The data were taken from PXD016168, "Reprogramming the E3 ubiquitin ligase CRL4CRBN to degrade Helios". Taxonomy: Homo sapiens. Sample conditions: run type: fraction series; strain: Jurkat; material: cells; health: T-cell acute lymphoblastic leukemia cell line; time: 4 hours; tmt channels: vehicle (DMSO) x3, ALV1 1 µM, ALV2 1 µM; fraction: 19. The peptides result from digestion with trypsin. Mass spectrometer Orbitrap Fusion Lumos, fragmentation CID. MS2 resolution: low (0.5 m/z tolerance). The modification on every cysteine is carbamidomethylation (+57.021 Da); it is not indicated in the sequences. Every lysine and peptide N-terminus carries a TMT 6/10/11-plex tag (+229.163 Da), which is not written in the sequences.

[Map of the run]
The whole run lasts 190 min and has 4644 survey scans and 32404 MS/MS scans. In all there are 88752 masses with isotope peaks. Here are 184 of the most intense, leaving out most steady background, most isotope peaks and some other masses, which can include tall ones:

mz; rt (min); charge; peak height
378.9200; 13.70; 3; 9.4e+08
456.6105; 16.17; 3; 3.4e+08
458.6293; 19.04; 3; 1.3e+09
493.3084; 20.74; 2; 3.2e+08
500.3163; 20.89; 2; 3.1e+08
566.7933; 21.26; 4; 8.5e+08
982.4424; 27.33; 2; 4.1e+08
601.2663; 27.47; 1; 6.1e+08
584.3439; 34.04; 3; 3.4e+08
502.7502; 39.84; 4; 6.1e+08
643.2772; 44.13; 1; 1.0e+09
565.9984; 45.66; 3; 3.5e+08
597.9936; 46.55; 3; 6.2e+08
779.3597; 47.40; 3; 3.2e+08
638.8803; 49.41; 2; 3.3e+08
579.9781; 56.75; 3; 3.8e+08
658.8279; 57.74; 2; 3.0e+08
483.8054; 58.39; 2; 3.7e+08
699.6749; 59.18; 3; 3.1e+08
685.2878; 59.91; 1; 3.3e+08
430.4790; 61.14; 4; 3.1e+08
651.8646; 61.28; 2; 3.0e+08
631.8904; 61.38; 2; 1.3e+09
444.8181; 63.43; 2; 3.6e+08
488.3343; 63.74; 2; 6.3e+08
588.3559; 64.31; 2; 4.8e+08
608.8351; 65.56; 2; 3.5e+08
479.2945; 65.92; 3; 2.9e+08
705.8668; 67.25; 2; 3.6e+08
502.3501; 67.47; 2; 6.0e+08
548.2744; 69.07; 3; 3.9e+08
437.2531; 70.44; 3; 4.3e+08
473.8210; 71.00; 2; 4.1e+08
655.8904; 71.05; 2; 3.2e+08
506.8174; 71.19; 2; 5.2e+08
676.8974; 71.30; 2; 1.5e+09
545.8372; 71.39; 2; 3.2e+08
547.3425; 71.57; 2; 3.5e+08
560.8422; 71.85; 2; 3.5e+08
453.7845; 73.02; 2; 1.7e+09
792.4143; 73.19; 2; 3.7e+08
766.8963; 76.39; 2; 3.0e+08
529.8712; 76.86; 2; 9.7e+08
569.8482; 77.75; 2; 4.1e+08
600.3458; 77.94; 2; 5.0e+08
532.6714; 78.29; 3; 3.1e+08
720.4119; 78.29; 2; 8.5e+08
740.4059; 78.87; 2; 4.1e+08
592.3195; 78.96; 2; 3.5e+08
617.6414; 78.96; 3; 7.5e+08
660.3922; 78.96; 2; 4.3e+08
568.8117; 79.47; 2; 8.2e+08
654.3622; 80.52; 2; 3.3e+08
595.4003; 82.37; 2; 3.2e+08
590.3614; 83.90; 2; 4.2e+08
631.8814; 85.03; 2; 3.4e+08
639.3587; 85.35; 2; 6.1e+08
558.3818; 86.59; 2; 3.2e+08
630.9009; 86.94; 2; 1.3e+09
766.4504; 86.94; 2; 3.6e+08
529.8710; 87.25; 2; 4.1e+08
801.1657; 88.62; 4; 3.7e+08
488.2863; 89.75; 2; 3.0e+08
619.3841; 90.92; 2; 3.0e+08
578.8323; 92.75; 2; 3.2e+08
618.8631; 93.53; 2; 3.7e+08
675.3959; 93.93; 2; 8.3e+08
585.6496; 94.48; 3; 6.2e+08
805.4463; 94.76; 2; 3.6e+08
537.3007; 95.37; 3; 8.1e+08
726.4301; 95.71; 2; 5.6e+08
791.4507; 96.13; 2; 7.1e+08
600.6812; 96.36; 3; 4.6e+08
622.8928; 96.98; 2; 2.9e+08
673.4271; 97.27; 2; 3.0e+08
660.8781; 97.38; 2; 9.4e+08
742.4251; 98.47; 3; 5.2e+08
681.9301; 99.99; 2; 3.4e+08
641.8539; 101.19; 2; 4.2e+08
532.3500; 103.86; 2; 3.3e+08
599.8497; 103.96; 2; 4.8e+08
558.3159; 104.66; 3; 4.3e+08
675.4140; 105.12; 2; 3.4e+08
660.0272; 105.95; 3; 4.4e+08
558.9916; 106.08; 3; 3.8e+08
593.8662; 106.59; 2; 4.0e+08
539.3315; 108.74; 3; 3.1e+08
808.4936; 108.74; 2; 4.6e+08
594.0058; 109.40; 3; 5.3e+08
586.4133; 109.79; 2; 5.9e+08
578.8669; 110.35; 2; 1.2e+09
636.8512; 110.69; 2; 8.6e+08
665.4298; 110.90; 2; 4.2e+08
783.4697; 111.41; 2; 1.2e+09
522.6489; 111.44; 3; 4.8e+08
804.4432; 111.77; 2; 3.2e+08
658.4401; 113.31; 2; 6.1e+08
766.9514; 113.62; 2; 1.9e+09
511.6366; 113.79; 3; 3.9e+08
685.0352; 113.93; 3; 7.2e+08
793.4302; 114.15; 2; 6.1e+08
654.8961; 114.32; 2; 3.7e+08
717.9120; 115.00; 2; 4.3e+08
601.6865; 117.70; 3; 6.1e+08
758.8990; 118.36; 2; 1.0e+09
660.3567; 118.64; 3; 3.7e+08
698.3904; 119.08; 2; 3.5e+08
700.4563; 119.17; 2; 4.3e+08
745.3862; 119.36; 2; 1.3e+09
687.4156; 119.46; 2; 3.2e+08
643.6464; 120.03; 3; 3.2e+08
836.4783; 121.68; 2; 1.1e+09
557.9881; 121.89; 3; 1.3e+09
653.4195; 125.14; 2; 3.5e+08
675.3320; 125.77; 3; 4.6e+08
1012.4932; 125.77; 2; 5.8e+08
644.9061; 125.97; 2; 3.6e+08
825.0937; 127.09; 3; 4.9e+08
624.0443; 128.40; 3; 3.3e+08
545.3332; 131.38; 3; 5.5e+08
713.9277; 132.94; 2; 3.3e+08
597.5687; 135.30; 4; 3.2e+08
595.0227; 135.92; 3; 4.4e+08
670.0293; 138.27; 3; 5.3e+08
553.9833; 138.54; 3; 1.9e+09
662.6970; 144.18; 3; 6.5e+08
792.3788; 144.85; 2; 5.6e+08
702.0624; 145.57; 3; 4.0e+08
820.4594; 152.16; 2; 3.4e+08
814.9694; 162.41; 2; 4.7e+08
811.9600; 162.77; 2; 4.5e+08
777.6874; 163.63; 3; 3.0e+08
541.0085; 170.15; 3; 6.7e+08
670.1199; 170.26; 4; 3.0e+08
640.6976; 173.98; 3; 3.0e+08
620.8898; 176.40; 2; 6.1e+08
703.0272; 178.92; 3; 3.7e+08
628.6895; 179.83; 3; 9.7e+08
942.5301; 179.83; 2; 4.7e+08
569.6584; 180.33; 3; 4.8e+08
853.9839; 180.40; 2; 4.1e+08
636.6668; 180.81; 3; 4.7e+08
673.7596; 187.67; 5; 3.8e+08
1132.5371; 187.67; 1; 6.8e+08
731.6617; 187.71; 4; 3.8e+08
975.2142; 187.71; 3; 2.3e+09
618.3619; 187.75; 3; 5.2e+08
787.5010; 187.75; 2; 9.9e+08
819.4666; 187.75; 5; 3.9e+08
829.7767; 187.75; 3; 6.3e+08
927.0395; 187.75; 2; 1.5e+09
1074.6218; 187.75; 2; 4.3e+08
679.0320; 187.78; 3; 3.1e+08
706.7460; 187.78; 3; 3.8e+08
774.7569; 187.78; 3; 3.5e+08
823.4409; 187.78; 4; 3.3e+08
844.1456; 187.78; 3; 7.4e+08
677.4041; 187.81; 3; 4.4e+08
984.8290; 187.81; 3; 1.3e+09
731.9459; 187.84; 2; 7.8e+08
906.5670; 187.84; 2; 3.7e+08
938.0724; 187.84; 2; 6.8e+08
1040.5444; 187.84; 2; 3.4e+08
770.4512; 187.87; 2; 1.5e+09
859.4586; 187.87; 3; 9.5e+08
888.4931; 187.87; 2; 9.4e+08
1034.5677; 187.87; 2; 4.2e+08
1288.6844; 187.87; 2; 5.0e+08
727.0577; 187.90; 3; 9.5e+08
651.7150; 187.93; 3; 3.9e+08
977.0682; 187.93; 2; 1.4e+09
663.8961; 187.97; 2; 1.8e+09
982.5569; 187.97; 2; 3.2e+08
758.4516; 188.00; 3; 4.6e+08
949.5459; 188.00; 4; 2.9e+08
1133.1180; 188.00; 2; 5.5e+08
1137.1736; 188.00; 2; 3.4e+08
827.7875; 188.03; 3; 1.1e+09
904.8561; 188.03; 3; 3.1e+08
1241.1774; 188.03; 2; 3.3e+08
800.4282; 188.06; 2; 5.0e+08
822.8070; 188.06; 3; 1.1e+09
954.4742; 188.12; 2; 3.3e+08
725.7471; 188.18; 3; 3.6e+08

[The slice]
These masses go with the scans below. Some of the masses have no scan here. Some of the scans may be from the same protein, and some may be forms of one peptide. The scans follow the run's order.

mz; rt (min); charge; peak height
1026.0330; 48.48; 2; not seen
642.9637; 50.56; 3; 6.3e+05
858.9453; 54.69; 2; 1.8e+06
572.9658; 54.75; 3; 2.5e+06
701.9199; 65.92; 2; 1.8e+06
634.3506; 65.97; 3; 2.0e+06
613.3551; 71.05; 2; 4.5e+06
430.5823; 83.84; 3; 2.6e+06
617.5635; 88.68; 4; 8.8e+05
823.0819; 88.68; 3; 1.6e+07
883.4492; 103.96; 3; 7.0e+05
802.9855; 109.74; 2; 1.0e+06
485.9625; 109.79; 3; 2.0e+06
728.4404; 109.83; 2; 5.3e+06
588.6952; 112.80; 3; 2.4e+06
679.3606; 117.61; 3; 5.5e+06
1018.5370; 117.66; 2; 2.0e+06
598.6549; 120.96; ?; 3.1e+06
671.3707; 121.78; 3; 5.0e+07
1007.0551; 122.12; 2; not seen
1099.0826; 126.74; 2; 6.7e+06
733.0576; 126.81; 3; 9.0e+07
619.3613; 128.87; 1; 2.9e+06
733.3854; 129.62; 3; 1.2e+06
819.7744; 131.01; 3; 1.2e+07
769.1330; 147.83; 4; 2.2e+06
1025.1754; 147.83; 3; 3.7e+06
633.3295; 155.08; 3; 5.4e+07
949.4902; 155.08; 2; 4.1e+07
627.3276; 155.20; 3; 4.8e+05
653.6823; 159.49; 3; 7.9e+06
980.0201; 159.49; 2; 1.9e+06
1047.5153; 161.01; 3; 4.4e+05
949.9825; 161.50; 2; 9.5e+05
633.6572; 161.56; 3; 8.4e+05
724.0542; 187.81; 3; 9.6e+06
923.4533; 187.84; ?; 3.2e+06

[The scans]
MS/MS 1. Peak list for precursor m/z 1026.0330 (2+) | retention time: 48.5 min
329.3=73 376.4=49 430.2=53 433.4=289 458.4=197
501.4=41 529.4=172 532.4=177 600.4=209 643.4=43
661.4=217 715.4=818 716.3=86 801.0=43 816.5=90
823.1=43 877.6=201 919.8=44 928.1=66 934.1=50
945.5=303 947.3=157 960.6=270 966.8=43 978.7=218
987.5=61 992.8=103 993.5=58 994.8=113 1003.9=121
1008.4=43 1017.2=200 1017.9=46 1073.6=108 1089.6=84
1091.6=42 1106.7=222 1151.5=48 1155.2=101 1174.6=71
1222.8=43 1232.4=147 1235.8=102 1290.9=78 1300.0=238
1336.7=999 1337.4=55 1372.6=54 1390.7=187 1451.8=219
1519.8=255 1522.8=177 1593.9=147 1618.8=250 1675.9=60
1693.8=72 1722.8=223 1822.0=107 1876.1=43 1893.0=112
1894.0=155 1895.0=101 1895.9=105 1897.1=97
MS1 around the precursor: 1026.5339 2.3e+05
Explained peaks:
m/z 376.4: y1 +K
m/z 433.4: y2 +G
m/z 532.4: y3 +V
m/z 661.4: y4 +E
m/z 877.6: y6 +SE
m/z 978.7: y7 +T
m/z 1106.7: y8 +Q
m/z 1235.8: y9 +E
m/z 1336.7: y10 +T
m/z 1451.8: y11 +D
m/z 1522.8: y12 +A
m/z 1593.9: y13 +A
m/z 1722.8: y14 +E
m/z 329.3: b1 +V
m/z 458.4: b2 +E
m/z 529.4: b3 +A
m/z 600.4: b4 +A
m/z 715.4: b5 +D
m/z 816.5: b6 +T
m/z 945.5: b7 +E
m/z 1073.6: b8 +Q
m/z 1174.6: b9 +T
m/z 1390.7: b11 +SE
m/z 1519.8: b12 +E
m/z 1618.8: b13 +V
m/z 1675.9: b14 +G
m/z 643.4: y4-H2O
m/z 960.6: y7-H2O
m/z 1089.6: y8-NH3
m/z 1372.6: b11-H2O
m/z 501.4: a3
m/z 1017.2: precursor-H2O 2+
m/z 716.3: b5 iso1
Interpretation: VEAADTEQTSEEVGK
Estimated confidence: secure
Source protein: Protein Mdm4 (MDM4, O15151)

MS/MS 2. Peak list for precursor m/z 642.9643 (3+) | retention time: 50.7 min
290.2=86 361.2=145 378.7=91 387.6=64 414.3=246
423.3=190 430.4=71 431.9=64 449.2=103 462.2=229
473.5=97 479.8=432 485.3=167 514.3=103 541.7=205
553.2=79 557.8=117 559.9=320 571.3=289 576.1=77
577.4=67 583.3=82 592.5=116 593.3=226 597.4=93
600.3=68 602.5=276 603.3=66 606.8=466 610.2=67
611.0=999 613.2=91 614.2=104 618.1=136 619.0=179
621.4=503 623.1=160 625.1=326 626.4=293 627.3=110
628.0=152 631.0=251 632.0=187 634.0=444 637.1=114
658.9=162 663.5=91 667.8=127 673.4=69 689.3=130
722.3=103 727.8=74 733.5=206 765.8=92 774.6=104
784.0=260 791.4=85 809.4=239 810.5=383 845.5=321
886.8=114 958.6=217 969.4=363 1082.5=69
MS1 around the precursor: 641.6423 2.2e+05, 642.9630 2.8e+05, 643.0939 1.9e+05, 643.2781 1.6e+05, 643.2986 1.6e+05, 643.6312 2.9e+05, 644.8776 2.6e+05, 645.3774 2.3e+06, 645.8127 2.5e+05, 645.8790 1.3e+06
Explained peaks:
m/z 290.2: y2 +DR
m/z 361.2: y3 +A
m/z 462.2: y4 +T
m/z 593.3: y5 +M
m/z 722.3: y6 +E
m/z 809.4: y7 +S
m/z 969.4: y8 +C
m/z 485.3: y8 2+
m/z 1082.5: y9 +I
m/z 541.7: y9 2+
m/z 577.4: y10 2+ +A
m/z 628.0: y11 2+ +T
m/z 673.4: b4
m/z 845.5: b6 +TA
m/z 958.6: b7 +I
m/z 479.8: b7 2+
m/z 559.9: b8 2+ +C
m/z 733.5: b11 2+ +SEM
m/z 784.0: b12 2+ +T
m/z 791.4: y7-H2O
m/z 619.0: y11-H2O 2+
m/z 658.9: b10-H2O 2+
m/z 810.5: b13-H2O 2+
m/z 637.1: precursor-H2O 3+
Interpretation: QEGETAICSEMTADR
Estimated confidence: secure
Source protein: DNA repair protein XRCC4 (XRCC4, Q13426)

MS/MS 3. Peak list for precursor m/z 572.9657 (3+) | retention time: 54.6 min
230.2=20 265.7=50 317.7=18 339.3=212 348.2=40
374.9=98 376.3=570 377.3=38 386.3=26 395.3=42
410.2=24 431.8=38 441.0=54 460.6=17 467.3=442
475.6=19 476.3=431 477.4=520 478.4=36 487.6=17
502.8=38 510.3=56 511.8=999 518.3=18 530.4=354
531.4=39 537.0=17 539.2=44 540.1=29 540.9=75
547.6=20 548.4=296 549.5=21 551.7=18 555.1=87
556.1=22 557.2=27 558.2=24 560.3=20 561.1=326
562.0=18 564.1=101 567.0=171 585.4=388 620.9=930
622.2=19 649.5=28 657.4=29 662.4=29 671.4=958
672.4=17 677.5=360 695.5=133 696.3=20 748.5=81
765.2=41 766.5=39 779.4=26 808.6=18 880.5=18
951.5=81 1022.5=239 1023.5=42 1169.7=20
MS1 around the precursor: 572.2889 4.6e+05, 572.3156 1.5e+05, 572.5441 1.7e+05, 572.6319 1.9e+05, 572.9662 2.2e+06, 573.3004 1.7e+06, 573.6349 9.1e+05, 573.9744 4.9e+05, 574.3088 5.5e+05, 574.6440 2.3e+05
Explained peaks:
m/z 376.3: y1 +K
m/z 477.4: y2 +T
m/z 548.4: y3 +A
m/z 695.5: y4 +F
m/z 348.2: y4 2+
m/z 766.5: y5 +A
m/z 518.3: b2 +CQ
m/z 779.4: b4 +TC
m/z 880.5: b5 +T
m/z 441.0: b5 2+
m/z 951.5: b6 +A
m/z 476.3: b6 2+
m/z 1022.5: b7 +A
m/z 511.8: b7 2+
m/z 585.4: b8 2+ +F
m/z 620.9: b9 2+ +A
m/z 671.4: b10 2+ +T
m/z 530.4: y3-H2O
m/z 339.3: y4-H2O 2+
m/z 748.5: y5-H2O
m/z 374.9: y5-H2O 2+
m/z 540.9: y8-H2O 2+
m/z 431.8: b5-H2O 2+
m/z 467.3: b6-H2O 2+
m/z 502.8: b7-H2O 2+
m/z 662.4: b10-H2O 2+
m/z 567.0: precursor-H2O 3+
m/z 377.3: y1 iso1
m/z 478.4: y2 iso1
m/z 549.5: y3 iso1
m/z 696.3: y4 iso1
m/z 1023.5: b7 iso1
Interpretation: CQTCTAAFATK
Estimated confidence: secure
Source protein: Vascular endothelial zinc finger 1 (VEZF1, Q14119)

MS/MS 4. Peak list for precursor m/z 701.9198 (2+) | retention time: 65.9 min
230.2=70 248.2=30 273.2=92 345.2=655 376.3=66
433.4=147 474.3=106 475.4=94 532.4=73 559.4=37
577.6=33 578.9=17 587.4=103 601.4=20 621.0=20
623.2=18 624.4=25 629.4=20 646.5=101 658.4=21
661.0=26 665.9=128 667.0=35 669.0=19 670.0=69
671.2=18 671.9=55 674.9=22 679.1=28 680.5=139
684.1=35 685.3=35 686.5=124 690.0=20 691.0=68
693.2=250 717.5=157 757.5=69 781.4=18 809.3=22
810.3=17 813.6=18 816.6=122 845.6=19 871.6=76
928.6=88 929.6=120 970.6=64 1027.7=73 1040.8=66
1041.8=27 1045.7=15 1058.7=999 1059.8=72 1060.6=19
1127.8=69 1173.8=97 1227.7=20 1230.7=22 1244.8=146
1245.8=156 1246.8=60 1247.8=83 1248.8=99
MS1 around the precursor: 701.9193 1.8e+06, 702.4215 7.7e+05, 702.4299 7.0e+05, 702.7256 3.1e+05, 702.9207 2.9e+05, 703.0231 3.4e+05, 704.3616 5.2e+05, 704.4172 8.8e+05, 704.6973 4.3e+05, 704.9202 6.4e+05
Explained peaks:
m/z 376.3: y1 +K
m/z 433.4: y2 +G
m/z 532.4: y3 +V
m/z 646.5: y4 +N
m/z 717.5: y5 +A
m/z 816.6: y6 +V
m/z 929.6: y7 +I
m/z 1058.7: y8 +E
m/z 345.2: b1 +N(deam)
m/z 474.3: b2 +E
m/z 587.4: b3 +I
m/z 686.5: b4 +V
m/z 757.5: b5 +A
m/z 871.6: b6 +N
m/z 970.6: b7 +V
m/z 1027.7: b8 +G
m/z 629.4: y4-NH3
m/z 1040.8: y8-H2O
m/z 559.4: a3
m/z 658.4: a4
m/z 693.2: precursor-H2O 2+
m/z 1041.8: y8-H2O iso1
m/z 1059.8: y8 iso1
Interpretation: N(deam)EIVANVGK
Estimated confidence: secure
Source protein: Leucine-rich repeat flightless-interacting protein 1 (LRRFIP1, Q32MZ4)

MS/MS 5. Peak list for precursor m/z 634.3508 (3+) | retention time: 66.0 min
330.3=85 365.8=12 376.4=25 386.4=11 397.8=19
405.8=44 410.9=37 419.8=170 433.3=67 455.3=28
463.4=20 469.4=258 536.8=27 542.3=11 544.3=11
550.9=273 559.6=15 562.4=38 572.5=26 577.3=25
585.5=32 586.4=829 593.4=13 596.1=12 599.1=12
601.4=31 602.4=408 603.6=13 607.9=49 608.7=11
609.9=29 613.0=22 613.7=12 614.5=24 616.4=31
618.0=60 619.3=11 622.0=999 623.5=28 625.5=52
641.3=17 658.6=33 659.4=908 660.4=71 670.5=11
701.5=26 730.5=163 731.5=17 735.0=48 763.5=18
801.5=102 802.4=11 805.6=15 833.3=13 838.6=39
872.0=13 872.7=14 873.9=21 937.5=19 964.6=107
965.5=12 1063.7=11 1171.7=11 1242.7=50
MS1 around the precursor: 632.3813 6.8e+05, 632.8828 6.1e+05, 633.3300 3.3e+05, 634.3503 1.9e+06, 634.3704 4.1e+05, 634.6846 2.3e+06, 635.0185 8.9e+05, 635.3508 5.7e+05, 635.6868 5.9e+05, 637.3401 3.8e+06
Explained peaks:
m/z 376.4: y1 +K
m/z 433.3: y2 +G
m/z 562.4: y3 +E
m/z 659.4: y4 +P
m/z 330.3: y4 2+
m/z 730.5: y5 +A
m/z 801.5: y6 +A
m/z 964.6: y7 +Y
m/z 701.5: b4
m/z 838.6: b5 +H
m/z 419.8: b5 2+
m/z 937.5: b6 +V
m/z 469.4: b6 2+
m/z 550.9: b7 2+ +Y
m/z 586.4: b8 2+ +A
m/z 1242.7: b9 +A
m/z 622.0: b9 2+
m/z 735.0: b11 2+ +PE
m/z 613.0: b9-H2O 2+
m/z 572.5: a3
m/z 660.4: y4 iso1
m/z 731.5: y5 iso1
m/z 802.4: y6 iso1
m/z 965.5: y7 iso1
Interpretation: LCPTHVYAAPEGK
Estimated confidence: secure
Source protein: Nuclear receptor subfamily 1 group D member 1 (NR1D1, P20393)

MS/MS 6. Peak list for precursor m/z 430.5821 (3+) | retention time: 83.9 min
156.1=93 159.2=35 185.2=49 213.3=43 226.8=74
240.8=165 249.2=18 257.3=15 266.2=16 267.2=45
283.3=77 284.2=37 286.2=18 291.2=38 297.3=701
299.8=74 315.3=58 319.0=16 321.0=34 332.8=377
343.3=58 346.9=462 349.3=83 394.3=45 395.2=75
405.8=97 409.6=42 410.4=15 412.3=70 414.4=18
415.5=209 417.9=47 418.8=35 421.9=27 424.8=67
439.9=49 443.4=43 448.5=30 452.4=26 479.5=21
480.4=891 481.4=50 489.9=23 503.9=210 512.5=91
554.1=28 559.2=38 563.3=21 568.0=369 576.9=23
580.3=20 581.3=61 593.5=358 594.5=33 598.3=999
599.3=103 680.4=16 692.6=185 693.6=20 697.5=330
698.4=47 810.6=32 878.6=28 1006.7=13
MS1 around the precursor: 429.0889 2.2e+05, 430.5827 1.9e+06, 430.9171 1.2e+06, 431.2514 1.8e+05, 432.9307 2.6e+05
Explained peaks:
m/z 156.1: y1 +H
m/z 412.3: y3 +QQ
m/z 598.3: y4 +W
m/z 299.8: y4 2+
m/z 697.5: y5 +V
m/z 349.3: y5 2+
m/z 810.6: y6 +L
m/z 405.8: y6 2+
m/z 343.3: b1 +L
m/z 480.4: b2 +H
m/z 240.8: b2 2+
m/z 593.5: b3 +L
m/z 297.3: b3 2+
m/z 692.6: b4 +V
m/z 346.9: b4 2+
m/z 878.6: b5 +W
m/z 439.9: b5 2+
m/z 1006.7: b6 +Q
m/z 503.9: b6 2+
m/z 568.0: b7 2+ +Q
m/z 267.2: y2-NH3
m/z 394.3: y3-H2O
m/z 395.2: y3-NH3
m/z 581.3: y4-NH3
m/z 315.3: a1
m/z 452.4: a2
m/z 159.2: W immonium
m/z 481.4: b2 iso1
m/z 594.5: b3 iso1
m/z 599.3: y4 iso1
m/z 693.6: b4 iso1
m/z 698.4: y5 iso1
Interpretation: LHLVWQQH
Estimated confidence: secure
Source protein: E3 ubiquitin-protein ligase UBR1 (UBR1, Q8IWV7)

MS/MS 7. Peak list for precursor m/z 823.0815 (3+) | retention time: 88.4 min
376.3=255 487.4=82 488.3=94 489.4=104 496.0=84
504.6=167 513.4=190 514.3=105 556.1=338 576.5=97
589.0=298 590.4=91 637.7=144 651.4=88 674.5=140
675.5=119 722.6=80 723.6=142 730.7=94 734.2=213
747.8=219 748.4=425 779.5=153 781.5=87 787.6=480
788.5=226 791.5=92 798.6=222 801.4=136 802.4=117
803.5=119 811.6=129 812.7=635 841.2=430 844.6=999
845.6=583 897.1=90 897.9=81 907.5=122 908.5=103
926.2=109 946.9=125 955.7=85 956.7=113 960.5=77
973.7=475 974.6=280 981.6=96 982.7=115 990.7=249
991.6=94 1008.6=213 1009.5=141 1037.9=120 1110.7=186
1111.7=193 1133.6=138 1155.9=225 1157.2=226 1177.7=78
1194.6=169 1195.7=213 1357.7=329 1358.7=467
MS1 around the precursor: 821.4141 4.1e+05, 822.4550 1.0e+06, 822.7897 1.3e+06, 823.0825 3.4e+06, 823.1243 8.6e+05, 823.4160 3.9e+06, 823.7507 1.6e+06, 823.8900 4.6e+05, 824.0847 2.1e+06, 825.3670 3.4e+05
Explained peaks:
m/z 376.3: y1 +K
m/z 489.4: y2 +L
m/z 576.5: y3 +S
m/z 787.6: y5 +PN
m/z 844.6: y6 +G
m/z 973.7: y7 +E
m/z 1110.7: y8 +H
m/z 556.1: y8 2+
m/z 637.7: y9 2+ +Y
m/z 730.7: y10 2+ +W
m/z 990.7: y14 2+
m/z 488.3: b2 +EE
m/z 651.4: b3 +Y
m/z 779.5: b4 +Q
m/z 907.5: b5 +Q
m/z 1008.6: b6 +T
m/z 1194.6: b7 +W
m/z 1357.7: b8 +Y
m/z 812.7: b10 2+ +HE
m/z 841.2: b11 2+ +G
m/z 955.7: y7-H2O
m/z 1177.7: b7-NH3
m/z 803.5: b10-H2O 2+
m/z 487.4: y7 2+ or y10 3+
m/z 788.5: y5 iso1
m/z 845.6: y6 iso1
m/z 974.6: y7 iso1
m/z 1009.5: b6 iso1
Interpretation: EEYQQTWYHEGPNSLK
Estimated confidence: secure
Source protein: U4/U6 small nuclear ribonucleoprotein Prp4 (PRPF4, O43172)

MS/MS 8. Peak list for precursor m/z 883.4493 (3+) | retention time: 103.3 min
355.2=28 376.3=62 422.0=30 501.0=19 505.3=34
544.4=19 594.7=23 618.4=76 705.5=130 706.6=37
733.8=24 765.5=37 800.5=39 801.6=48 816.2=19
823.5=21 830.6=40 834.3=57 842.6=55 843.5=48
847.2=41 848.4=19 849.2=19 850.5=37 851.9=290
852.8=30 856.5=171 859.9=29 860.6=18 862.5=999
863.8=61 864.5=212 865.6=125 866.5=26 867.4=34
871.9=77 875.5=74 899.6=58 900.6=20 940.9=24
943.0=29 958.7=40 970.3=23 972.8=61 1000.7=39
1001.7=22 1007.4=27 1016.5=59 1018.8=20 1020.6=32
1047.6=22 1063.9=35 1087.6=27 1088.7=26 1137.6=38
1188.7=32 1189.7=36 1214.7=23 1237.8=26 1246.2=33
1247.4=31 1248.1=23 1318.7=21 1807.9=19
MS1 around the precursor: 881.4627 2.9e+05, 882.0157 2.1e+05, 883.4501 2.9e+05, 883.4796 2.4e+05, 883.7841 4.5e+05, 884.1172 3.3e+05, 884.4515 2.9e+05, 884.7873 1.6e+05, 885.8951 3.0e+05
Explained peaks:
m/z 376.3: y1 +K
m/z 505.3: y2 +E
m/z 705.5: y4 +SL
m/z 842.6: y5 +H
m/z 422.0: y5 2+
m/z 899.6: y6 +G
m/z 1000.7: y7 +T
m/z 1087.6: y8 +S
m/z 1188.7: y9 +T
m/z 765.5: b4
m/z 864.5: b5 +V
m/z 875.5: b13 2+
m/z 1047.6: y17-H2O 2+
m/z 706.6: y4 iso1
m/z 865.6: b5 iso1
m/z 900.6: y6 iso1
m/z 1001.7: y7 iso1
Interpretation: CM(ox)VEVPQELETSTGHSLEK
Estimated confidence: secure
Source protein: Leucine-rich repeat flightless-interacting protein 1 (LRRFIP1, Q32MZ4)

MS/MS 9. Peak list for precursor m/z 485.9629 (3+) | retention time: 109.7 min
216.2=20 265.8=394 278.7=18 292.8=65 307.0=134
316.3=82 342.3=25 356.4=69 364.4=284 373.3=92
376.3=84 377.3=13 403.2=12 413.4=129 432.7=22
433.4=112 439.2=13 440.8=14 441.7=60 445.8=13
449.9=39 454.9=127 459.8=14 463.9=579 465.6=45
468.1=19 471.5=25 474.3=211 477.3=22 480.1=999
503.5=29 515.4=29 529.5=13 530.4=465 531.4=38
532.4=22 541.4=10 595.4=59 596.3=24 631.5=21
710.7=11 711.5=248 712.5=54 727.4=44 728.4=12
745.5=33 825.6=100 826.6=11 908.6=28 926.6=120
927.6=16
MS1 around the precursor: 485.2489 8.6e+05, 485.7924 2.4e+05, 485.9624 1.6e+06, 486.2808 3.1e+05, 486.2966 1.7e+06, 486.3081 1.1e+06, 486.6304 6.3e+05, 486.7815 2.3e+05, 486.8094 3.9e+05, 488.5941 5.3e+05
Explained peaks:
m/z 376.3: y1 +K
m/z 433.4: y2 +G
m/z 530.4: y3 +P
m/z 265.8: y3 2+
m/z 631.5: y4 +T
m/z 316.3: y4 2+
m/z 745.5: y5 +N
m/z 373.3: y5 2+
m/z 471.5: y7 2+ +PV
m/z 515.4: b2 +VW
m/z 711.5: b4 +PV
m/z 356.4: b4 2+
m/z 825.6: b5 +N
m/z 413.4: b5 2+
m/z 926.6: b6 +T
m/z 463.9: b6 2+
m/z 364.4: y5-H2O 2+
m/z 908.6: b6-H2O
m/z 454.9: b6-H2O 2+
m/z 503.5: b7-H2O 2+
m/z 307.0: b3 2+ or y4-H2O 2+
m/z 480.1: precursor-H2O 3+
m/z 377.3: y1 iso1
m/z 531.4: y3 iso1
m/z 712.5: b4 iso1
m/z 927.6: b6 iso1
Interpretation: VWPVNTPGK
Estimated confidence: secure
Source protein: CWF19-like protein 2 (CWF19L2, Q2TBE0)

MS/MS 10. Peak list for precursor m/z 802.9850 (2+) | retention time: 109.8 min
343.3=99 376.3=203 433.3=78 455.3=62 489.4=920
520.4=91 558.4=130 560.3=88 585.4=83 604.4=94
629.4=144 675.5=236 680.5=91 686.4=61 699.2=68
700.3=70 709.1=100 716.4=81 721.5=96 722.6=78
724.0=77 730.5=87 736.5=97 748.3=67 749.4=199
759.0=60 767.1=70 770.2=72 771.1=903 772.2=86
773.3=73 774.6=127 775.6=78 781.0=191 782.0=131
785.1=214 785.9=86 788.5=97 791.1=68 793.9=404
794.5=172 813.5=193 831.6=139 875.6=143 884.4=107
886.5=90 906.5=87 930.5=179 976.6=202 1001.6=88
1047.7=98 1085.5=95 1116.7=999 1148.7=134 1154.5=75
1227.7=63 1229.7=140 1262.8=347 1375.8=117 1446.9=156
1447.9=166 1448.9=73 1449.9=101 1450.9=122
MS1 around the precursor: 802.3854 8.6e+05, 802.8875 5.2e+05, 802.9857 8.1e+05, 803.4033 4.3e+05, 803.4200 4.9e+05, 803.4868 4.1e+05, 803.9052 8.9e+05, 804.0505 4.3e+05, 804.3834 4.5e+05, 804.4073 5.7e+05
Explained peaks:
m/z 376.3: y1 +K
m/z 489.4: y2 +L
m/z 604.4: y3 +D
m/z 675.5: y4 +A
m/z 774.6: y5 +V
m/z 875.6: y6 +T
m/z 976.6: y7 +T
m/z 1047.7: y8 +A
m/z 1148.7: y9 +T
m/z 1262.8: y10 +N
m/z 343.3: b1 +I
m/z 558.4: b3 +NT
m/z 629.4: b4 +A
m/z 730.5: b5 +T
m/z 831.6: b6 +T
m/z 930.5: b7 +V
m/z 1001.6: b8 +A
m/z 1116.7: b9 +D
m/z 1229.7: b10 +L
m/z 813.5: b6-H2O
m/z 793.9: precursor-H2O 2+
m/z 775.6: y5 iso1
Interpretation: INTATTVADLK
Estimated confidence: secure
Source protein: G2/M phase-specific E3 ubiquitin-protein ligase (G2E3, Q7L622)

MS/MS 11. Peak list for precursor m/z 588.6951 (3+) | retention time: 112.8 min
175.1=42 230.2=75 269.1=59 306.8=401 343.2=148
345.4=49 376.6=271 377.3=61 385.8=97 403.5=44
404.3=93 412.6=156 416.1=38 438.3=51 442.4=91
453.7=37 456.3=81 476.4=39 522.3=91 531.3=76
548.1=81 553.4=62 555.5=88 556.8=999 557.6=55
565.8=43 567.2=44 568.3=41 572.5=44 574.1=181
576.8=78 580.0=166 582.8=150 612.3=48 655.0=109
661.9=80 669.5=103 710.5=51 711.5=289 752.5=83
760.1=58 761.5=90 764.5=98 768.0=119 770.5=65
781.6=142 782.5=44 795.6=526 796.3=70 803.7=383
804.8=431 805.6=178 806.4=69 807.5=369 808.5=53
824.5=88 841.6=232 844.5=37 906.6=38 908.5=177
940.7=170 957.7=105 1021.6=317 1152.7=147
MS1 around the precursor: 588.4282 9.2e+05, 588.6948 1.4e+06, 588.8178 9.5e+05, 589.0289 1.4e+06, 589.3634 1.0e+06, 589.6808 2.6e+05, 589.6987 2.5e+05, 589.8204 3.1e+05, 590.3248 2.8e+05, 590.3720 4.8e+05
Explained peaks:
m/z 175.1: y1 +R
m/z 343.2: y3 +PA
m/z 456.3: y4 +L
m/z 612.3: y5 +R
m/z 306.8: y5 2+
m/z 824.5: y7 +PD
m/z 412.6: y7 2+
m/z 661.9: y12 2+
m/z 442.4: b2 +LV
m/z 555.5: b3 +L
m/z 669.5: b4 +N
m/z 770.5: b5 +T
m/z 385.8: b5 2+
m/z 841.6: b6 +A
m/z 940.7: b7 +V
m/z 1152.7: b9 +PD
m/z 576.8: b9 2+
m/z 655.0: b10 2+ +R
m/z 760.1: b12 2+ +LP
m/z 795.6: b13 2+ +A
m/z 438.3: y4-H2O
m/z 710.5: y6-NH3
m/z 807.5: y7-NH3
m/z 906.6: y8-NH3
m/z 752.5: b5-H2O
m/z 711.5: y13 2+ or b11 2+
m/z 582.8: precursor-H2O 3+
m/z 808.5: y7-NH3 iso1
Interpretation: LVLNTAVPDRLPAR
Estimated confidence: secure
Source protein: Cell division control protein 6 homolog (CDC6, Q99741)

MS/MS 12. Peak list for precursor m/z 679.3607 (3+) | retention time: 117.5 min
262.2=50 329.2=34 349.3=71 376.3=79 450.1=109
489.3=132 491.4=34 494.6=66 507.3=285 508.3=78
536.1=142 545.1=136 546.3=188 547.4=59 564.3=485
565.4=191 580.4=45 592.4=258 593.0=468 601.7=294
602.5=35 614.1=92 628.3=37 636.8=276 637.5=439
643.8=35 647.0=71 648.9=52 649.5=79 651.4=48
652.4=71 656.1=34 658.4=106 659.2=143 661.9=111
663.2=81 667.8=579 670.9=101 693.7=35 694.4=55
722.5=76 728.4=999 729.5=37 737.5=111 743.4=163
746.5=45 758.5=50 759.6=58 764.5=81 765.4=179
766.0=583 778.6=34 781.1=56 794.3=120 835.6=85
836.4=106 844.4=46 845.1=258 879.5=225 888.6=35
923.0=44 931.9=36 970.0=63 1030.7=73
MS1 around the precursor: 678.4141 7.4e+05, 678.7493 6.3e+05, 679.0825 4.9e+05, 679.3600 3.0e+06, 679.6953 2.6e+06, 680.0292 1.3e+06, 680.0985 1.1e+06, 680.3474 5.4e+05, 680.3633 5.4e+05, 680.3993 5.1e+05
Explained peaks:
m/z 262.2: y2 +SR
m/z 349.3: y3 +S
m/z 450.1: y4 +T
m/z 507.3: y5 +G
m/z 564.3: y6 +G
m/z 764.5: y8 +SL
m/z 758.5: b5
m/z 545.1: b9 2+
m/z 601.7: b10 2+ +L
m/z 636.8: b11 2+ +A
m/z 765.4: b14 2+ +SLG
m/z 794.3: b15 2+ +G
m/z 844.4: b16 2+ +T
m/z 592.4: b10-H2O 2+
m/z 835.6: y9 or b16-H2O 2+
m/z 508.3: y5 iso1
m/z 565.4: y6 iso1
Interpretation: NM(ox)PGLSAATLASLGGTSSR
Estimated confidence: secure
Source protein: Leucine-rich repeat flightless-interacting protein 1 (LRRFIP1, Q32MZ4)

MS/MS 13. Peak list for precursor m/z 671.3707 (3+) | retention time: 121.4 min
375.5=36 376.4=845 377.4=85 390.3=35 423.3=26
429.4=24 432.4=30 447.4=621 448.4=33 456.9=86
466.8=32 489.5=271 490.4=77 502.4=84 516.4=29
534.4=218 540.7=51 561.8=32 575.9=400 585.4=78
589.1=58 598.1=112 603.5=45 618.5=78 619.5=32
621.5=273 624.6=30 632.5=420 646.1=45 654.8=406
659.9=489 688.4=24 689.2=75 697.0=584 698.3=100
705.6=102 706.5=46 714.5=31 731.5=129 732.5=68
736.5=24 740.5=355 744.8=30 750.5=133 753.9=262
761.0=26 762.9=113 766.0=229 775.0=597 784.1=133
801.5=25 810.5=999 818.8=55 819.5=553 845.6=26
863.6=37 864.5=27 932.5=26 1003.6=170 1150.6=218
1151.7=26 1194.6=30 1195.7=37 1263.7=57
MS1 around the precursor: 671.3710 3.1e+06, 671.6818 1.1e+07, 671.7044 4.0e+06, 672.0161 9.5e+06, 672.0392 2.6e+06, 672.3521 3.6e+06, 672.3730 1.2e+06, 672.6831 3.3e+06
Explained peaks:
m/z 376.4: y1 +K
m/z 489.5: y2 +I
m/z 618.5: y3 +E
m/z 705.6: y4 +S
m/z 736.5: b4
m/z 1194.6: b8
m/z 598.1: b8 2+
m/z 654.8: b9 2+ +L
m/z 698.3: b10 2+ +S
m/z 801.5: y5-NH3
m/z 377.4: y1 iso1
m/z 490.4: y2 iso1
m/z 619.5: y3 iso1
m/z 706.5: y4 iso1
Interpretation: ELTYQNTDLSEIK
Estimated confidence: probable
Source protein: Leucine-rich repeat flightless-interacting protein 1 (LRRFIP1, Q32MZ4)

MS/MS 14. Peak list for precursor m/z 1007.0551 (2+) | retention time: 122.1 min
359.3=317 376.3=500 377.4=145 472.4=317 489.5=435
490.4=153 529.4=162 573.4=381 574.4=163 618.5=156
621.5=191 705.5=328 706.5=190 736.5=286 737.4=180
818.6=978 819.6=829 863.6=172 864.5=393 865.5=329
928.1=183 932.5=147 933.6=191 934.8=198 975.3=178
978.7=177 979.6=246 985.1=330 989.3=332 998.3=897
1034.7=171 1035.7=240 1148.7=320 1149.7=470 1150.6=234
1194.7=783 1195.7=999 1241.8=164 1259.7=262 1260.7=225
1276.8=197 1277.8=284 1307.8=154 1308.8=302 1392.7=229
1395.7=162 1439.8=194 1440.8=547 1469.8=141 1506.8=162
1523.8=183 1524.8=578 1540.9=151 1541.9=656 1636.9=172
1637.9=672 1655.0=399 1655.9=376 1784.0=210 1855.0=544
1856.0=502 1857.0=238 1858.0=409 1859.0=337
Explained peaks:
m/z 376.3: y1 +K
m/z 489.5: y2 +I
m/z 618.5: y3 +E
m/z 705.5: y4 +S
m/z 818.6: y5 +L
m/z 933.6: y6 +D
m/z 1034.7: y7 +T
m/z 1148.7: y8 +N
m/z 1276.8: y9 +Q
m/z 1439.8: y10 +Y
m/z 1540.9: y11 +T
m/z 359.3: b1 +E
m/z 472.4: b2 +L
m/z 573.4: b3 +T
m/z 736.5: b4 +Y
m/z 864.5: b5 +Q
m/z 978.7: b6 +N
m/z 1194.7: b8 +TD
m/z 1307.8: b9 +L
m/z 1523.8: b11 +SE
m/z 1636.9: b12 +I
m/z 1259.7: y9-NH3
m/z 1506.8: b11-NH3
m/z 377.4: y1 iso1
m/z 490.4: y2 iso1
m/z 574.4: b3 iso1
m/z 706.5: y4 iso1
m/z 1260.7: y9-NH3 iso1
Interpretation: ELTYQNTDLSEIK picked at isotope +1
Estimated confidence: probable
Source protein: Leucine-rich repeat flightless-interacting protein 1 (LRRFIP1, Q32MZ4)

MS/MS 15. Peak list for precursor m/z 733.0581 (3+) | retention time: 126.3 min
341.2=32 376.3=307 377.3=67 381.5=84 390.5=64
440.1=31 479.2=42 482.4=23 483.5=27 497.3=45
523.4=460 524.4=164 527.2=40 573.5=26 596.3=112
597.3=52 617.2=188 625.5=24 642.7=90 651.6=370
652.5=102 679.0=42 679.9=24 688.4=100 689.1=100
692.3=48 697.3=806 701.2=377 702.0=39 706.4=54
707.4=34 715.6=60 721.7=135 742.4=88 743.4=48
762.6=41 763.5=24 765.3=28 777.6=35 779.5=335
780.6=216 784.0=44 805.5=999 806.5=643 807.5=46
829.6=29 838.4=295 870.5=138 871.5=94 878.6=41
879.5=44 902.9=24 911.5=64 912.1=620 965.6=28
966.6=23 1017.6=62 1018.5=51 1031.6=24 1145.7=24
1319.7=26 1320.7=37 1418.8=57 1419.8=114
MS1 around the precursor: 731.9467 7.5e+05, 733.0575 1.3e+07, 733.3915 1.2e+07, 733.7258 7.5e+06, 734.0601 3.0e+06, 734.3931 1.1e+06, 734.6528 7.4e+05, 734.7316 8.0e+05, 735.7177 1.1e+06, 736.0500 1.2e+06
Explained peaks:
m/z 376.3: y1 +K
m/z 523.4: y2 +F
m/z 651.6: y3 +Q
m/z 779.5: y4 +Q
m/z 878.6: y5 +V
m/z 965.6: y6 +S
m/z 483.5: y6 2+
m/z 697.3: y10 2+
m/z 706.4: b4
m/z 805.5: b5 +V
m/z 1031.6: b7 +PE
m/z 1145.7: b8 +N
m/z 573.5: b8 2+
m/z 617.2: b9 2+ +S
m/z 1319.7: b10 +S
m/z 1418.8: b11 +V
m/z 838.4: b13 2+ +QQ
m/z 762.6: y4-NH3
m/z 701.2: b11-H2O 2+
m/z 377.3: y1 iso1
m/z 524.4: y2 iso1
m/z 652.5: y3 iso1
m/z 763.5: y4-NH3 iso1
m/z 780.6: y4 iso1
m/z 806.5: b5 iso1
Interpretation: EEFAVPENSSVQQFK
Estimated confidence: secure
Source protein: Ubiquilin-1 (UBQLN1, Q9UMX0) (or a close relative)

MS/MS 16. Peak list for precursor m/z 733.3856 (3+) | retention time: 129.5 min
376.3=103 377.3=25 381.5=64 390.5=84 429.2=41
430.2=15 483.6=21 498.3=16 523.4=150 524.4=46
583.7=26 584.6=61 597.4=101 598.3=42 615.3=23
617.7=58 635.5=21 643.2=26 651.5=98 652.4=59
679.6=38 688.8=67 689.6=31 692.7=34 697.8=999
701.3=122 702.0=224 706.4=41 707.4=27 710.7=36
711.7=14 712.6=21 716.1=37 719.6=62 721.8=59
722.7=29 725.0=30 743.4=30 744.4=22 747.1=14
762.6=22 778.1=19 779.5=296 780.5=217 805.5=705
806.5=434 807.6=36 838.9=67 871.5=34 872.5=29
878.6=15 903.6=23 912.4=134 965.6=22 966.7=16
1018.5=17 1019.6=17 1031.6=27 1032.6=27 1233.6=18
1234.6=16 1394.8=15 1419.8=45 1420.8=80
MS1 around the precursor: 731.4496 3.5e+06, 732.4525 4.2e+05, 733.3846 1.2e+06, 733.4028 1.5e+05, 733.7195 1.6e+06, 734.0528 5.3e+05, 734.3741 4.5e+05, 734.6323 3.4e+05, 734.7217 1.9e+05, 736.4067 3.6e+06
Against scan 15, the neutral mass is about 0.98 Da heavier. Shared peaks include that scan's b5, b7, y1, y2, y3, y4, y5 and y6.
Explained peaks:
m/z 376.3: y1 +K
m/z 523.4: y2 +F
m/z 651.5: y3 +Q
m/z 779.5: y4 +Q
m/z 390.5: y4 2+
m/z 878.6: y5 +V
m/z 965.6: y6 +S
m/z 697.8: y10 2+
m/z 706.4: b4
m/z 805.5: b5 +V
m/z 1031.6: b7 +PE
m/z 1233.6: b9 +N(deam)S
m/z 1419.8: b11 +SV
m/z 710.7: b11 2+
m/z 762.6: y4-NH3
m/z 701.3: b11-H2O 2+
m/z 377.3: y1 iso1
m/z 524.4: y2 iso1
m/z 806.5: b5 iso1
m/z 966.7: y6 iso1
m/z 1234.6: b9 iso1
Interpretation: EEFAVPEN(deam)SSVQQFK
Estimated confidence: probable
Source protein: Ubiquilin-1 (UBQLN1, Q9UMX0) (or a close relative)

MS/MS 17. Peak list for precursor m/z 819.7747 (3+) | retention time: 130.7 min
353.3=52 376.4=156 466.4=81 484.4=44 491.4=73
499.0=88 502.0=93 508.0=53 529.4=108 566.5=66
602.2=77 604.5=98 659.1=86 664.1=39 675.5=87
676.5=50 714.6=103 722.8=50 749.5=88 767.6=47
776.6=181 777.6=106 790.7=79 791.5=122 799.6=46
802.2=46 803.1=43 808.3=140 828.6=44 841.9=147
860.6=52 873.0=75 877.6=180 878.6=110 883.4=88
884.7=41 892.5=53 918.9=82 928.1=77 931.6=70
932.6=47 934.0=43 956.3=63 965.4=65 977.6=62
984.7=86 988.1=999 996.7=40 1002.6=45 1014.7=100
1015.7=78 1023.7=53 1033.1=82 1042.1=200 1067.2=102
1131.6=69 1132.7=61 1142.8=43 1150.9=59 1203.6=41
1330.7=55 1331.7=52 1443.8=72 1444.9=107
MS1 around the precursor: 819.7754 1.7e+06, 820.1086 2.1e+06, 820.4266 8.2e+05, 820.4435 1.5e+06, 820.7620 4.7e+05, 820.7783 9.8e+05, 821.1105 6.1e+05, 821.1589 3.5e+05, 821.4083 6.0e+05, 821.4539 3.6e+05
Explained peaks:
m/z 376.4: y1 +K
m/z 491.4: y2 +D
m/z 604.5: y3 +I
m/z 675.5: y4 +A
m/z 776.6: y5 +T
m/z 877.6: y6 +T
m/z 1014.7: y7 +H
m/z 508.0: y7 2+
m/z 664.1: y10 2+ +AQL
m/z 529.4: b3 +ALD
m/z 931.6: b6 +CEL
m/z 466.4: b6 2+
m/z 1002.6: b7 +A
m/z 502.0: b7 2+
m/z 1131.6: b8 +E
m/z 1330.7: b10 +AQ
m/z 1443.8: b11 +L
m/z 860.6: y6-NH3
m/z 996.7: y7-H2O
m/z 676.5: y4 iso1
m/z 777.6: y5 iso1
m/z 878.6: y6 iso1
m/z 932.6: b6 iso1
m/z 1015.7: y7 iso1
m/z 1132.7: b8 iso1
m/z 1331.7: b10 iso1
Interpretation: ALDCELAEAQLHTTAIDK
Estimated confidence: secure
Source protein: E3 ubiquitin-protein ligase UBR1 (UBR1, Q8IWV7)

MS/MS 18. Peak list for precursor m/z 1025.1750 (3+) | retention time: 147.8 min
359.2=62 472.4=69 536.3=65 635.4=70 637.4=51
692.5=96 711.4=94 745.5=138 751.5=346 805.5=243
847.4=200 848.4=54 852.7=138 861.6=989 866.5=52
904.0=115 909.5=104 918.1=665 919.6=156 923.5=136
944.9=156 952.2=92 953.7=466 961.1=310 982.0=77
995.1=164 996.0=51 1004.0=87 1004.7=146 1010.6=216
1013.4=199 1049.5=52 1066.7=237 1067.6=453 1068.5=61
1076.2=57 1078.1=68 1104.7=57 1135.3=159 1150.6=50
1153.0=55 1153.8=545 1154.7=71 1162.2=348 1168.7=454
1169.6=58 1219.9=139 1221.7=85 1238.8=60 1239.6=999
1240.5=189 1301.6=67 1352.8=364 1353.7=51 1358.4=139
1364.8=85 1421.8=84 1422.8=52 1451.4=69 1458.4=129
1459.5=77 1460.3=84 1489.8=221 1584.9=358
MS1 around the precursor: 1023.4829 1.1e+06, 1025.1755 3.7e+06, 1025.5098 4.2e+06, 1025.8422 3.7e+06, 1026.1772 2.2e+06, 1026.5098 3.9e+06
Explained peaks:
m/z 536.3: y2 +CK
m/z 637.4: y3 +T
m/z 751.5: y4 +N
m/z 866.5: y5 +D
m/z 923.5: y6 +G
m/z 1010.6: y7 +S
m/z 1067.6: y8 +G
m/z 1168.7: y9 +T
m/z 1239.6: y10 +A
m/z 1352.8: y11 +I
m/z 1489.8: y12 +H
m/z 745.5: y12 2+
m/z 961.1: y16 2+
m/z 1078.1: y18 2+ +FS
m/z 1135.3: y19 2+ +N
m/z 1301.6: y22 2+ +YGI
m/z 1358.4: y23 2+ +I
m/z 472.4: b2 +EI
m/z 635.4: b3 +Y
m/z 692.5: b4 +G
m/z 805.5: b5 +I
m/z 919.6: b6 +N
m/z 1066.7: b7 +F
m/z 1153.8: b8 +S
m/z 1364.8: b10 +PN
m/z 1421.8: b11 +G
m/z 1584.9: b12 +Y
m/z 861.6: b13 2+ +H
m/z 918.1: b14 2+ +I
m/z 953.7: b15 2+ +A
m/z 1004.0: b16 2+ +T
m/z 1076.2: b18 2+ +GS
m/z 1104.7: b19 2+ +G
m/z 1162.2: b20 2+ +D
m/z 1049.5: y8-H2O
m/z 1150.6: y9-H2O
m/z 1221.7: y10-H2O
m/z 952.2: y16-H2O 2+
m/z 852.7: b13-H2O 2+
m/z 944.9: b15-H2O 2+
m/z 995.1: b16-H2O 2+
m/z 1068.5: y8 iso1
m/z 1154.7: b8 iso1
m/z 1169.6: y9 iso1
m/z 1240.5: y10 iso1
m/z 1353.7: y11 iso1
m/z 1422.8: b11 iso1
Interpretation: EIYGINFSPNGYHIATGSGDNTCK
Estimated confidence: secure
Source protein: U4/U6 small nuclear ribonucleoprotein Prp4 (PRPF4, O43172)

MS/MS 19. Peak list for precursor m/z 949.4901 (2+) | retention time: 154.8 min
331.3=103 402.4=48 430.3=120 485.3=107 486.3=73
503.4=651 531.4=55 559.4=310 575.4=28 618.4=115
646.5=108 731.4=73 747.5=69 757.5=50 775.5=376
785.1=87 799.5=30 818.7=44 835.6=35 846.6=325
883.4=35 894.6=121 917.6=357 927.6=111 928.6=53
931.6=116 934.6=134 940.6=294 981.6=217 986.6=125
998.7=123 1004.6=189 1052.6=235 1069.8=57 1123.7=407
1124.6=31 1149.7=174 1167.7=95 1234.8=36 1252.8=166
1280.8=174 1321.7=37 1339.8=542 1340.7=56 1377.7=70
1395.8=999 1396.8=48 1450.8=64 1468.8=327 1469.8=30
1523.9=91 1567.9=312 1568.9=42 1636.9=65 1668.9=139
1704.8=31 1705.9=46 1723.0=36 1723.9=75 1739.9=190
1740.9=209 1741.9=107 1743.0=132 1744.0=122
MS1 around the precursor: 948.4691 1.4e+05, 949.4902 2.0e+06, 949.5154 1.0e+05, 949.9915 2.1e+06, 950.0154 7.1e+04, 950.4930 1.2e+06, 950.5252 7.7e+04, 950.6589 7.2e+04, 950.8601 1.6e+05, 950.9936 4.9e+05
Explained peaks:
m/z 503.4: y4
m/z 618.4: y5 +D
m/z 731.4: y6 +L
m/z 894.6: y7 +Y
m/z 981.6: y8 +S
m/z 1052.6: y9 +A
m/z 1123.7: y10 +A
m/z 1252.8: y11 +E
m/z 1339.8: y12 +S
m/z 1468.8: y13 +E
m/z 1567.9: y14 +V
m/z 331.3: b1 +T
m/z 430.3: b2 +V
m/z 559.4: b3 +E
m/z 646.5: b4 +S
m/z 775.5: b5 +E
m/z 846.6: b6 +A
m/z 917.6: b7 +A
m/z 1004.6: b8 +S
m/z 1167.7: b9 +Y
m/z 1280.8: b10 +L
m/z 1395.8: b11 +D
m/z 1523.9: b12 +Q
m/z 1636.9: b13 +I
m/z 1723.9: b14 +S
m/z 485.3: y4-H2O
m/z 1234.8: y11-H2O
m/z 1321.7: y12-H2O
m/z 1450.8: y13-H2O
m/z 757.5: b5-H2O
m/z 986.6: b8-H2O
m/z 1149.7: b9-H2O
m/z 1377.7: b11-H2O
m/z 1705.9: b14-H2O
m/z 402.4: a2
m/z 531.4: a3
m/z 747.5: a5
m/z 940.6: precursor-H2O 2+
m/z 1124.6: y10 iso1
m/z 1340.7: y12 iso1
m/z 1396.8: b11 iso1
m/z 1469.8: y13 iso1
m/z 1568.9: y14 iso1
Interpretation: TVESEAASYLDQISR
Estimated confidence: secure
Source protein: Proteasome activator complex subunit 3 (PSME3, P61289)

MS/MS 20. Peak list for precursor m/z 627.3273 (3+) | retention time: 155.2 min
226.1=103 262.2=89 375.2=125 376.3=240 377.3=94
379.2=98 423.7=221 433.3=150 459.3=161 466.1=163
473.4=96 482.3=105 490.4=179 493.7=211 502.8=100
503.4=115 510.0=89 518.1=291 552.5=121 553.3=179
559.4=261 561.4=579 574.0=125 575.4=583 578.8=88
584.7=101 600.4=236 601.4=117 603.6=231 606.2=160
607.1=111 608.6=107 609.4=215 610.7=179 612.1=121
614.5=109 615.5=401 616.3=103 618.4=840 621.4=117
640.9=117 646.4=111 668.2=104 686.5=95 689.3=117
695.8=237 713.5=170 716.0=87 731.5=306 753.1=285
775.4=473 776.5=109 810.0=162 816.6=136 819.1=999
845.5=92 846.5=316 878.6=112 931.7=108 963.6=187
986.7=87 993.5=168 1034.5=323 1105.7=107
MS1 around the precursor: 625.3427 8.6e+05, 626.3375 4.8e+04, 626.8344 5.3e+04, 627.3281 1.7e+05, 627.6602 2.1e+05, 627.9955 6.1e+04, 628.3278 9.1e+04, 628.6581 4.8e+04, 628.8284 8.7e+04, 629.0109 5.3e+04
Explained peaks: no ion series assigned
Interpretation: not identified

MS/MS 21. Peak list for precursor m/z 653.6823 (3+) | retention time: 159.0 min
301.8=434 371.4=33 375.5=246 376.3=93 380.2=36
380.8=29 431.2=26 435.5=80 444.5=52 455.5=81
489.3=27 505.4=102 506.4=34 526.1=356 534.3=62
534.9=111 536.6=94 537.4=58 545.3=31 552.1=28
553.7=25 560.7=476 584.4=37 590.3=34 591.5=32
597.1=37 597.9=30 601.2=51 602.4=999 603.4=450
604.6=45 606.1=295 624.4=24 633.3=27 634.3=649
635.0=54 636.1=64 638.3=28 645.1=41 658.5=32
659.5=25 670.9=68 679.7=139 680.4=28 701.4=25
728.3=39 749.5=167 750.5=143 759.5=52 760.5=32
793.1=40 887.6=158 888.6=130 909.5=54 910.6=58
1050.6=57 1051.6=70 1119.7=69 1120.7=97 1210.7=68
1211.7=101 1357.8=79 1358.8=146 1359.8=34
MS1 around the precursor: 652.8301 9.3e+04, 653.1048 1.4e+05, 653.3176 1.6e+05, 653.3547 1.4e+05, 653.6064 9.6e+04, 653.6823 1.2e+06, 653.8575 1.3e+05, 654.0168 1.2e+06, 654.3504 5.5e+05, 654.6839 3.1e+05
Explained peaks:
m/z 376.3: y1 +K
m/z 505.4: y2 +E
m/z 602.4: y3 +P
m/z 301.8: y3 2+
m/z 749.5: y4 +F
m/z 375.5: y4 2+
m/z 909.5: y5 +C
m/z 455.5: y5 2+
m/z 536.6: y6 2+ +Y
m/z 545.3: b3 +SLD
m/z 658.5: b4 +L
m/z 759.5: b5 +T
m/z 887.6: b6 +Q
m/z 1050.6: b7 +Y
m/z 526.1: b7 2+
m/z 1210.7: b8 +C
m/z 606.1: b8 2+
m/z 1357.8: b9 +F
m/z 679.7: b9 2+
m/z 584.4: y3-H2O
m/z 435.5: b6-H2O 2+
m/z 506.4: y2 iso1
m/z 603.4: y3 iso1
m/z 760.5: b5 iso1
Interpretation: SLDLTQYCFPEK
Estimated confidence: secure
Source protein: tRNA (guanosine(18)-2'-O)-methyltransferase TARBP1 (TARBP1, Q13395)

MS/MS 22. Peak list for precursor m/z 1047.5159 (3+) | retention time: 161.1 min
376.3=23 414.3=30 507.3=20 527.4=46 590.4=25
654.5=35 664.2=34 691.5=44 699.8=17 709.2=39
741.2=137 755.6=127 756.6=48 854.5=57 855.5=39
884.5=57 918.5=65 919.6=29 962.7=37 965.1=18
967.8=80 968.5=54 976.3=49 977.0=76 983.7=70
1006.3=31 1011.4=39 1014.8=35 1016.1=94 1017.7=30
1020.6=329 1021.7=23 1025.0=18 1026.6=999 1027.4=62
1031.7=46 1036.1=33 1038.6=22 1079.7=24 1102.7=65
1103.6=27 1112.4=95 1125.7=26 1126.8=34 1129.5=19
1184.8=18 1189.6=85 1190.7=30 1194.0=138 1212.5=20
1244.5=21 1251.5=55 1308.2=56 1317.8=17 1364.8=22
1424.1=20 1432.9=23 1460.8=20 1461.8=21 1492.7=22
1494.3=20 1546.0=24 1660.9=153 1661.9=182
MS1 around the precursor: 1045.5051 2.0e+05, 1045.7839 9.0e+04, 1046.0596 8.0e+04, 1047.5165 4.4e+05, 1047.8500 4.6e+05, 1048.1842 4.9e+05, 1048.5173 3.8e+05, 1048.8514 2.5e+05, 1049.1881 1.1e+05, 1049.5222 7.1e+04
Explained peaks:
m/z 376.3: y1 +K
m/z 507.3: y2 +M
m/z 654.5: y3 +M(ox)
m/z 918.5: y5 +YT
m/z 1031.7: y6 +L
m/z 1102.7: y7 +A
m/z 1189.6: y8 +S
m/z 741.2: y11 2+ +GPH
m/z 1079.7: y16 2+
m/z 414.3: b2 +AL
m/z 527.4: b3 +L
m/z 755.6: b5 +ID
m/z 884.5: b6 +E
m/z 983.7: b7 +V
m/z 1546.0: b11
m/z 1660.9: b12 +D
m/z 1112.4: b18 2+
m/z 1125.7: b8-H2O
m/z 1194.0: y18 2+ or b19 2+
m/z 756.6: b5 iso1
m/z 1103.6: y7 iso1
m/z 1190.7: y8 iso1
m/z 1661.9: b12 iso1
Interpretation: ALLIDEVCCQNDGPHSALYTM(ox)MK
Estimated confidence: probable
Other candidates: ALLIDEVCCQNDGPHSALYTMM(ox)K (outside chance)
Source protein: Pumilio homolog 2 (PUM2, Q8TB72)

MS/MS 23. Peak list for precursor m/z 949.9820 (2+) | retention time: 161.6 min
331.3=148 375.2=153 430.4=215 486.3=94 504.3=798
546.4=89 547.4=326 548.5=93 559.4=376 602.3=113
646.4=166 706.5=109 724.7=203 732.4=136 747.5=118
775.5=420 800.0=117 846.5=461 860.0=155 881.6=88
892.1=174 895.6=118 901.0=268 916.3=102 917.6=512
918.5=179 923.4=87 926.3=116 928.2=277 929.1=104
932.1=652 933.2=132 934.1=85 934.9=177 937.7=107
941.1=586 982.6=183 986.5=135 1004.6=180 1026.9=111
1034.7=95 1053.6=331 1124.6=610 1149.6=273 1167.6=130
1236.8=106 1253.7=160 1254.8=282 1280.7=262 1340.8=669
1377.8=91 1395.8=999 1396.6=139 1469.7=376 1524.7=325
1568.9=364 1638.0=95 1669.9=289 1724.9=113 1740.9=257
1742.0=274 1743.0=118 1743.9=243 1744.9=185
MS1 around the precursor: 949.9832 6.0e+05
Relative to scan 19, this peptide measures about 0.98 Da heavier. Shared peaks include that scan's b4, b5, b6, b7, b8, b9, b10 and b11.
Explained peaks:
m/z 375.2: y3 +ISR
m/z 504.3: y4 +Q(deam)
m/z 732.4: y6 +LD
m/z 895.6: y7 +Y
m/z 982.6: y8 +S
m/z 1053.6: y9 +A
m/z 1124.6: y10 +A
m/z 1253.7: y11 +E
m/z 1340.8: y12 +S
m/z 1469.7: y13 +E
m/z 1568.9: y14 +V
m/z 331.3: b1 +T
m/z 430.4: b2 +V
m/z 559.4: b3 +E
m/z 646.4: b4 +S
m/z 775.5: b5 +E
m/z 846.5: b6 +A
m/z 917.6: b7 +A
m/z 1004.6: b8 +S
m/z 1167.6: b9 +Y
m/z 1280.7: b10 +L
m/z 1395.8: b11 +D
m/z 1524.7: b12 +Q(deam)
m/z 1638.0: b13 +I
m/z 1724.9: b14 +S
m/z 486.3: y4-H2O
m/z 602.3: y5-NH3
m/z 986.5: b8-H2O
m/z 1149.6: b9-H2O
m/z 1377.8: b11-H2O
m/z 747.5: a5
m/z 941.1: precursor-H2O 2+
m/z 918.5: b7 iso1
m/z 1396.6: b11 iso1
Interpretation: TVESEAASYLDQ(deam)ISR
Estimated confidence: secure
Source protein: Proteasome activator complex subunit 3 (PSME3, P61289)

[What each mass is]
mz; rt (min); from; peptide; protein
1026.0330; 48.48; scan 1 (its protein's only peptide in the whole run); VEAADTEQTSEEVGK; MDM4 (rests on one peptide)
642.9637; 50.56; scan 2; QEGETAICSEMTADR; XRCC4
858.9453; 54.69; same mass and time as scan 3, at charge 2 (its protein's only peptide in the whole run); CQTCTAAFATK; VEZF1 (rests on one peptide)
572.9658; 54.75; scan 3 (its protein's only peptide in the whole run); CQTCTAAFATK; VEZF1 (rests on one peptide)
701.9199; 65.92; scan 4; N(deam)EIVANVGK; LRRFIP1
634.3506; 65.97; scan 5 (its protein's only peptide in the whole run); LCPTHVYAAPEGK; NR1D1 (rests on one peptide)
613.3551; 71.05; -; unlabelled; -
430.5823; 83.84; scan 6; LHLVWQQH; UBR1
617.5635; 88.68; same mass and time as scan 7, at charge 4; EEYQQTWYHEGPNSLK; PRPF4
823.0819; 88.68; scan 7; EEYQQTWYHEGPNSLK; PRPF4
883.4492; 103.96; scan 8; CM(ox)VEVPQELETSTGHSLEK; LRRFIP1
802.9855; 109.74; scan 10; INTATTVADLK; G2E3
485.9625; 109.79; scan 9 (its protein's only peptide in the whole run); VWPVNTPGK; CWF19L2 (rests on one peptide)
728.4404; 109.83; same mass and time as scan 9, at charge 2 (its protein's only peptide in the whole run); VWPVNTPGK; CWF19L2 (rests on one peptide)
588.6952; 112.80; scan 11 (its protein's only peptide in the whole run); LVLNTAVPDRLPAR; CDC6 (rests on one peptide)
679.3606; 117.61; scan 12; NM(ox)PGLSAATLASLGGTSSR; LRRFIP1
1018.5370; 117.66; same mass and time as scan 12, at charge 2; NM(ox)PGLSAATLASLGGTSSR; LRRFIP1
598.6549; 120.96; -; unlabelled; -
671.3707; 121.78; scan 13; ELTYQNTDLSEIK; LRRFIP1
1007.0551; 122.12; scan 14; ELTYQNTDLSEIK picked at isotope +1; LRRFIP1
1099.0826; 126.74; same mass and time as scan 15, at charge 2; EEFAVPENSSVQQFK; UBQLN1 (or a close relative)
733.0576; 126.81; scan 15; EEFAVPENSSVQQFK; UBQLN1 (or a close relative)
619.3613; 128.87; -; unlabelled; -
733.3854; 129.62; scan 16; EEFAVPEN(deam)SSVQQFK; UBQLN1 (or a close relative)
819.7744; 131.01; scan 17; ALDCELAEAQLHTTAIDK; UBR1
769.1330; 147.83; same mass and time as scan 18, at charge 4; EIYGINFSPNGYHIATGSGDNTCK; PRPF4
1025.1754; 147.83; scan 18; EIYGINFSPNGYHIATGSGDNTCK; PRPF4
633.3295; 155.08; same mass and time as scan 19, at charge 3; TVESEAASYLDQISR; PSME3
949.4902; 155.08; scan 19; TVESEAASYLDQISR; PSME3
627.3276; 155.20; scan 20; unlabelled; -
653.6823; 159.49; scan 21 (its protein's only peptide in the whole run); SLDLTQYCFPEK; TARBP1 (rests on one peptide)
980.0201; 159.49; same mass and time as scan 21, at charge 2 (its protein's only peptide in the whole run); SLDLTQYCFPEK; TARBP1 (rests on one peptide)
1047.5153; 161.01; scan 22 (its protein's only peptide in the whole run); ALLIDEVCCQNDGPHSALYTM(ox)MK (site uncertain); PUM2 (rests on one peptide)
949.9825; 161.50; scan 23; TVESEAASYLDQ(deam)ISR; PSME3
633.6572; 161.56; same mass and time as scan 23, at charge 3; TVESEAASYLDQ(deam)ISR; PSME3
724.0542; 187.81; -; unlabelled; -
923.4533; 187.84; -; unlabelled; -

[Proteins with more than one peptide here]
- Scans 4, 8, 12, 13 and 14: 4 peptides of Leucine-rich repeat flightless-interacting protein 1 (LRRFIP1, Q32MZ4). These scans cover residues 99-117, 306-314, 456-474 and 594-606 of its 808 residues.
- Scans 6 and 17: 2 peptides of E3 ubiquitin-protein ligase UBR1 (UBR1, Q8IWV7). These scans cover residues 248-265 and 1718-1725 of its 1749 residues.
- Scans 7 and 18: 2 peptides of U4/U6 small nuclear ribonucleoprotein Prp4 (PRPF4, O43172). These scans cover residues 160-175 and 409-432 of its 522 residues.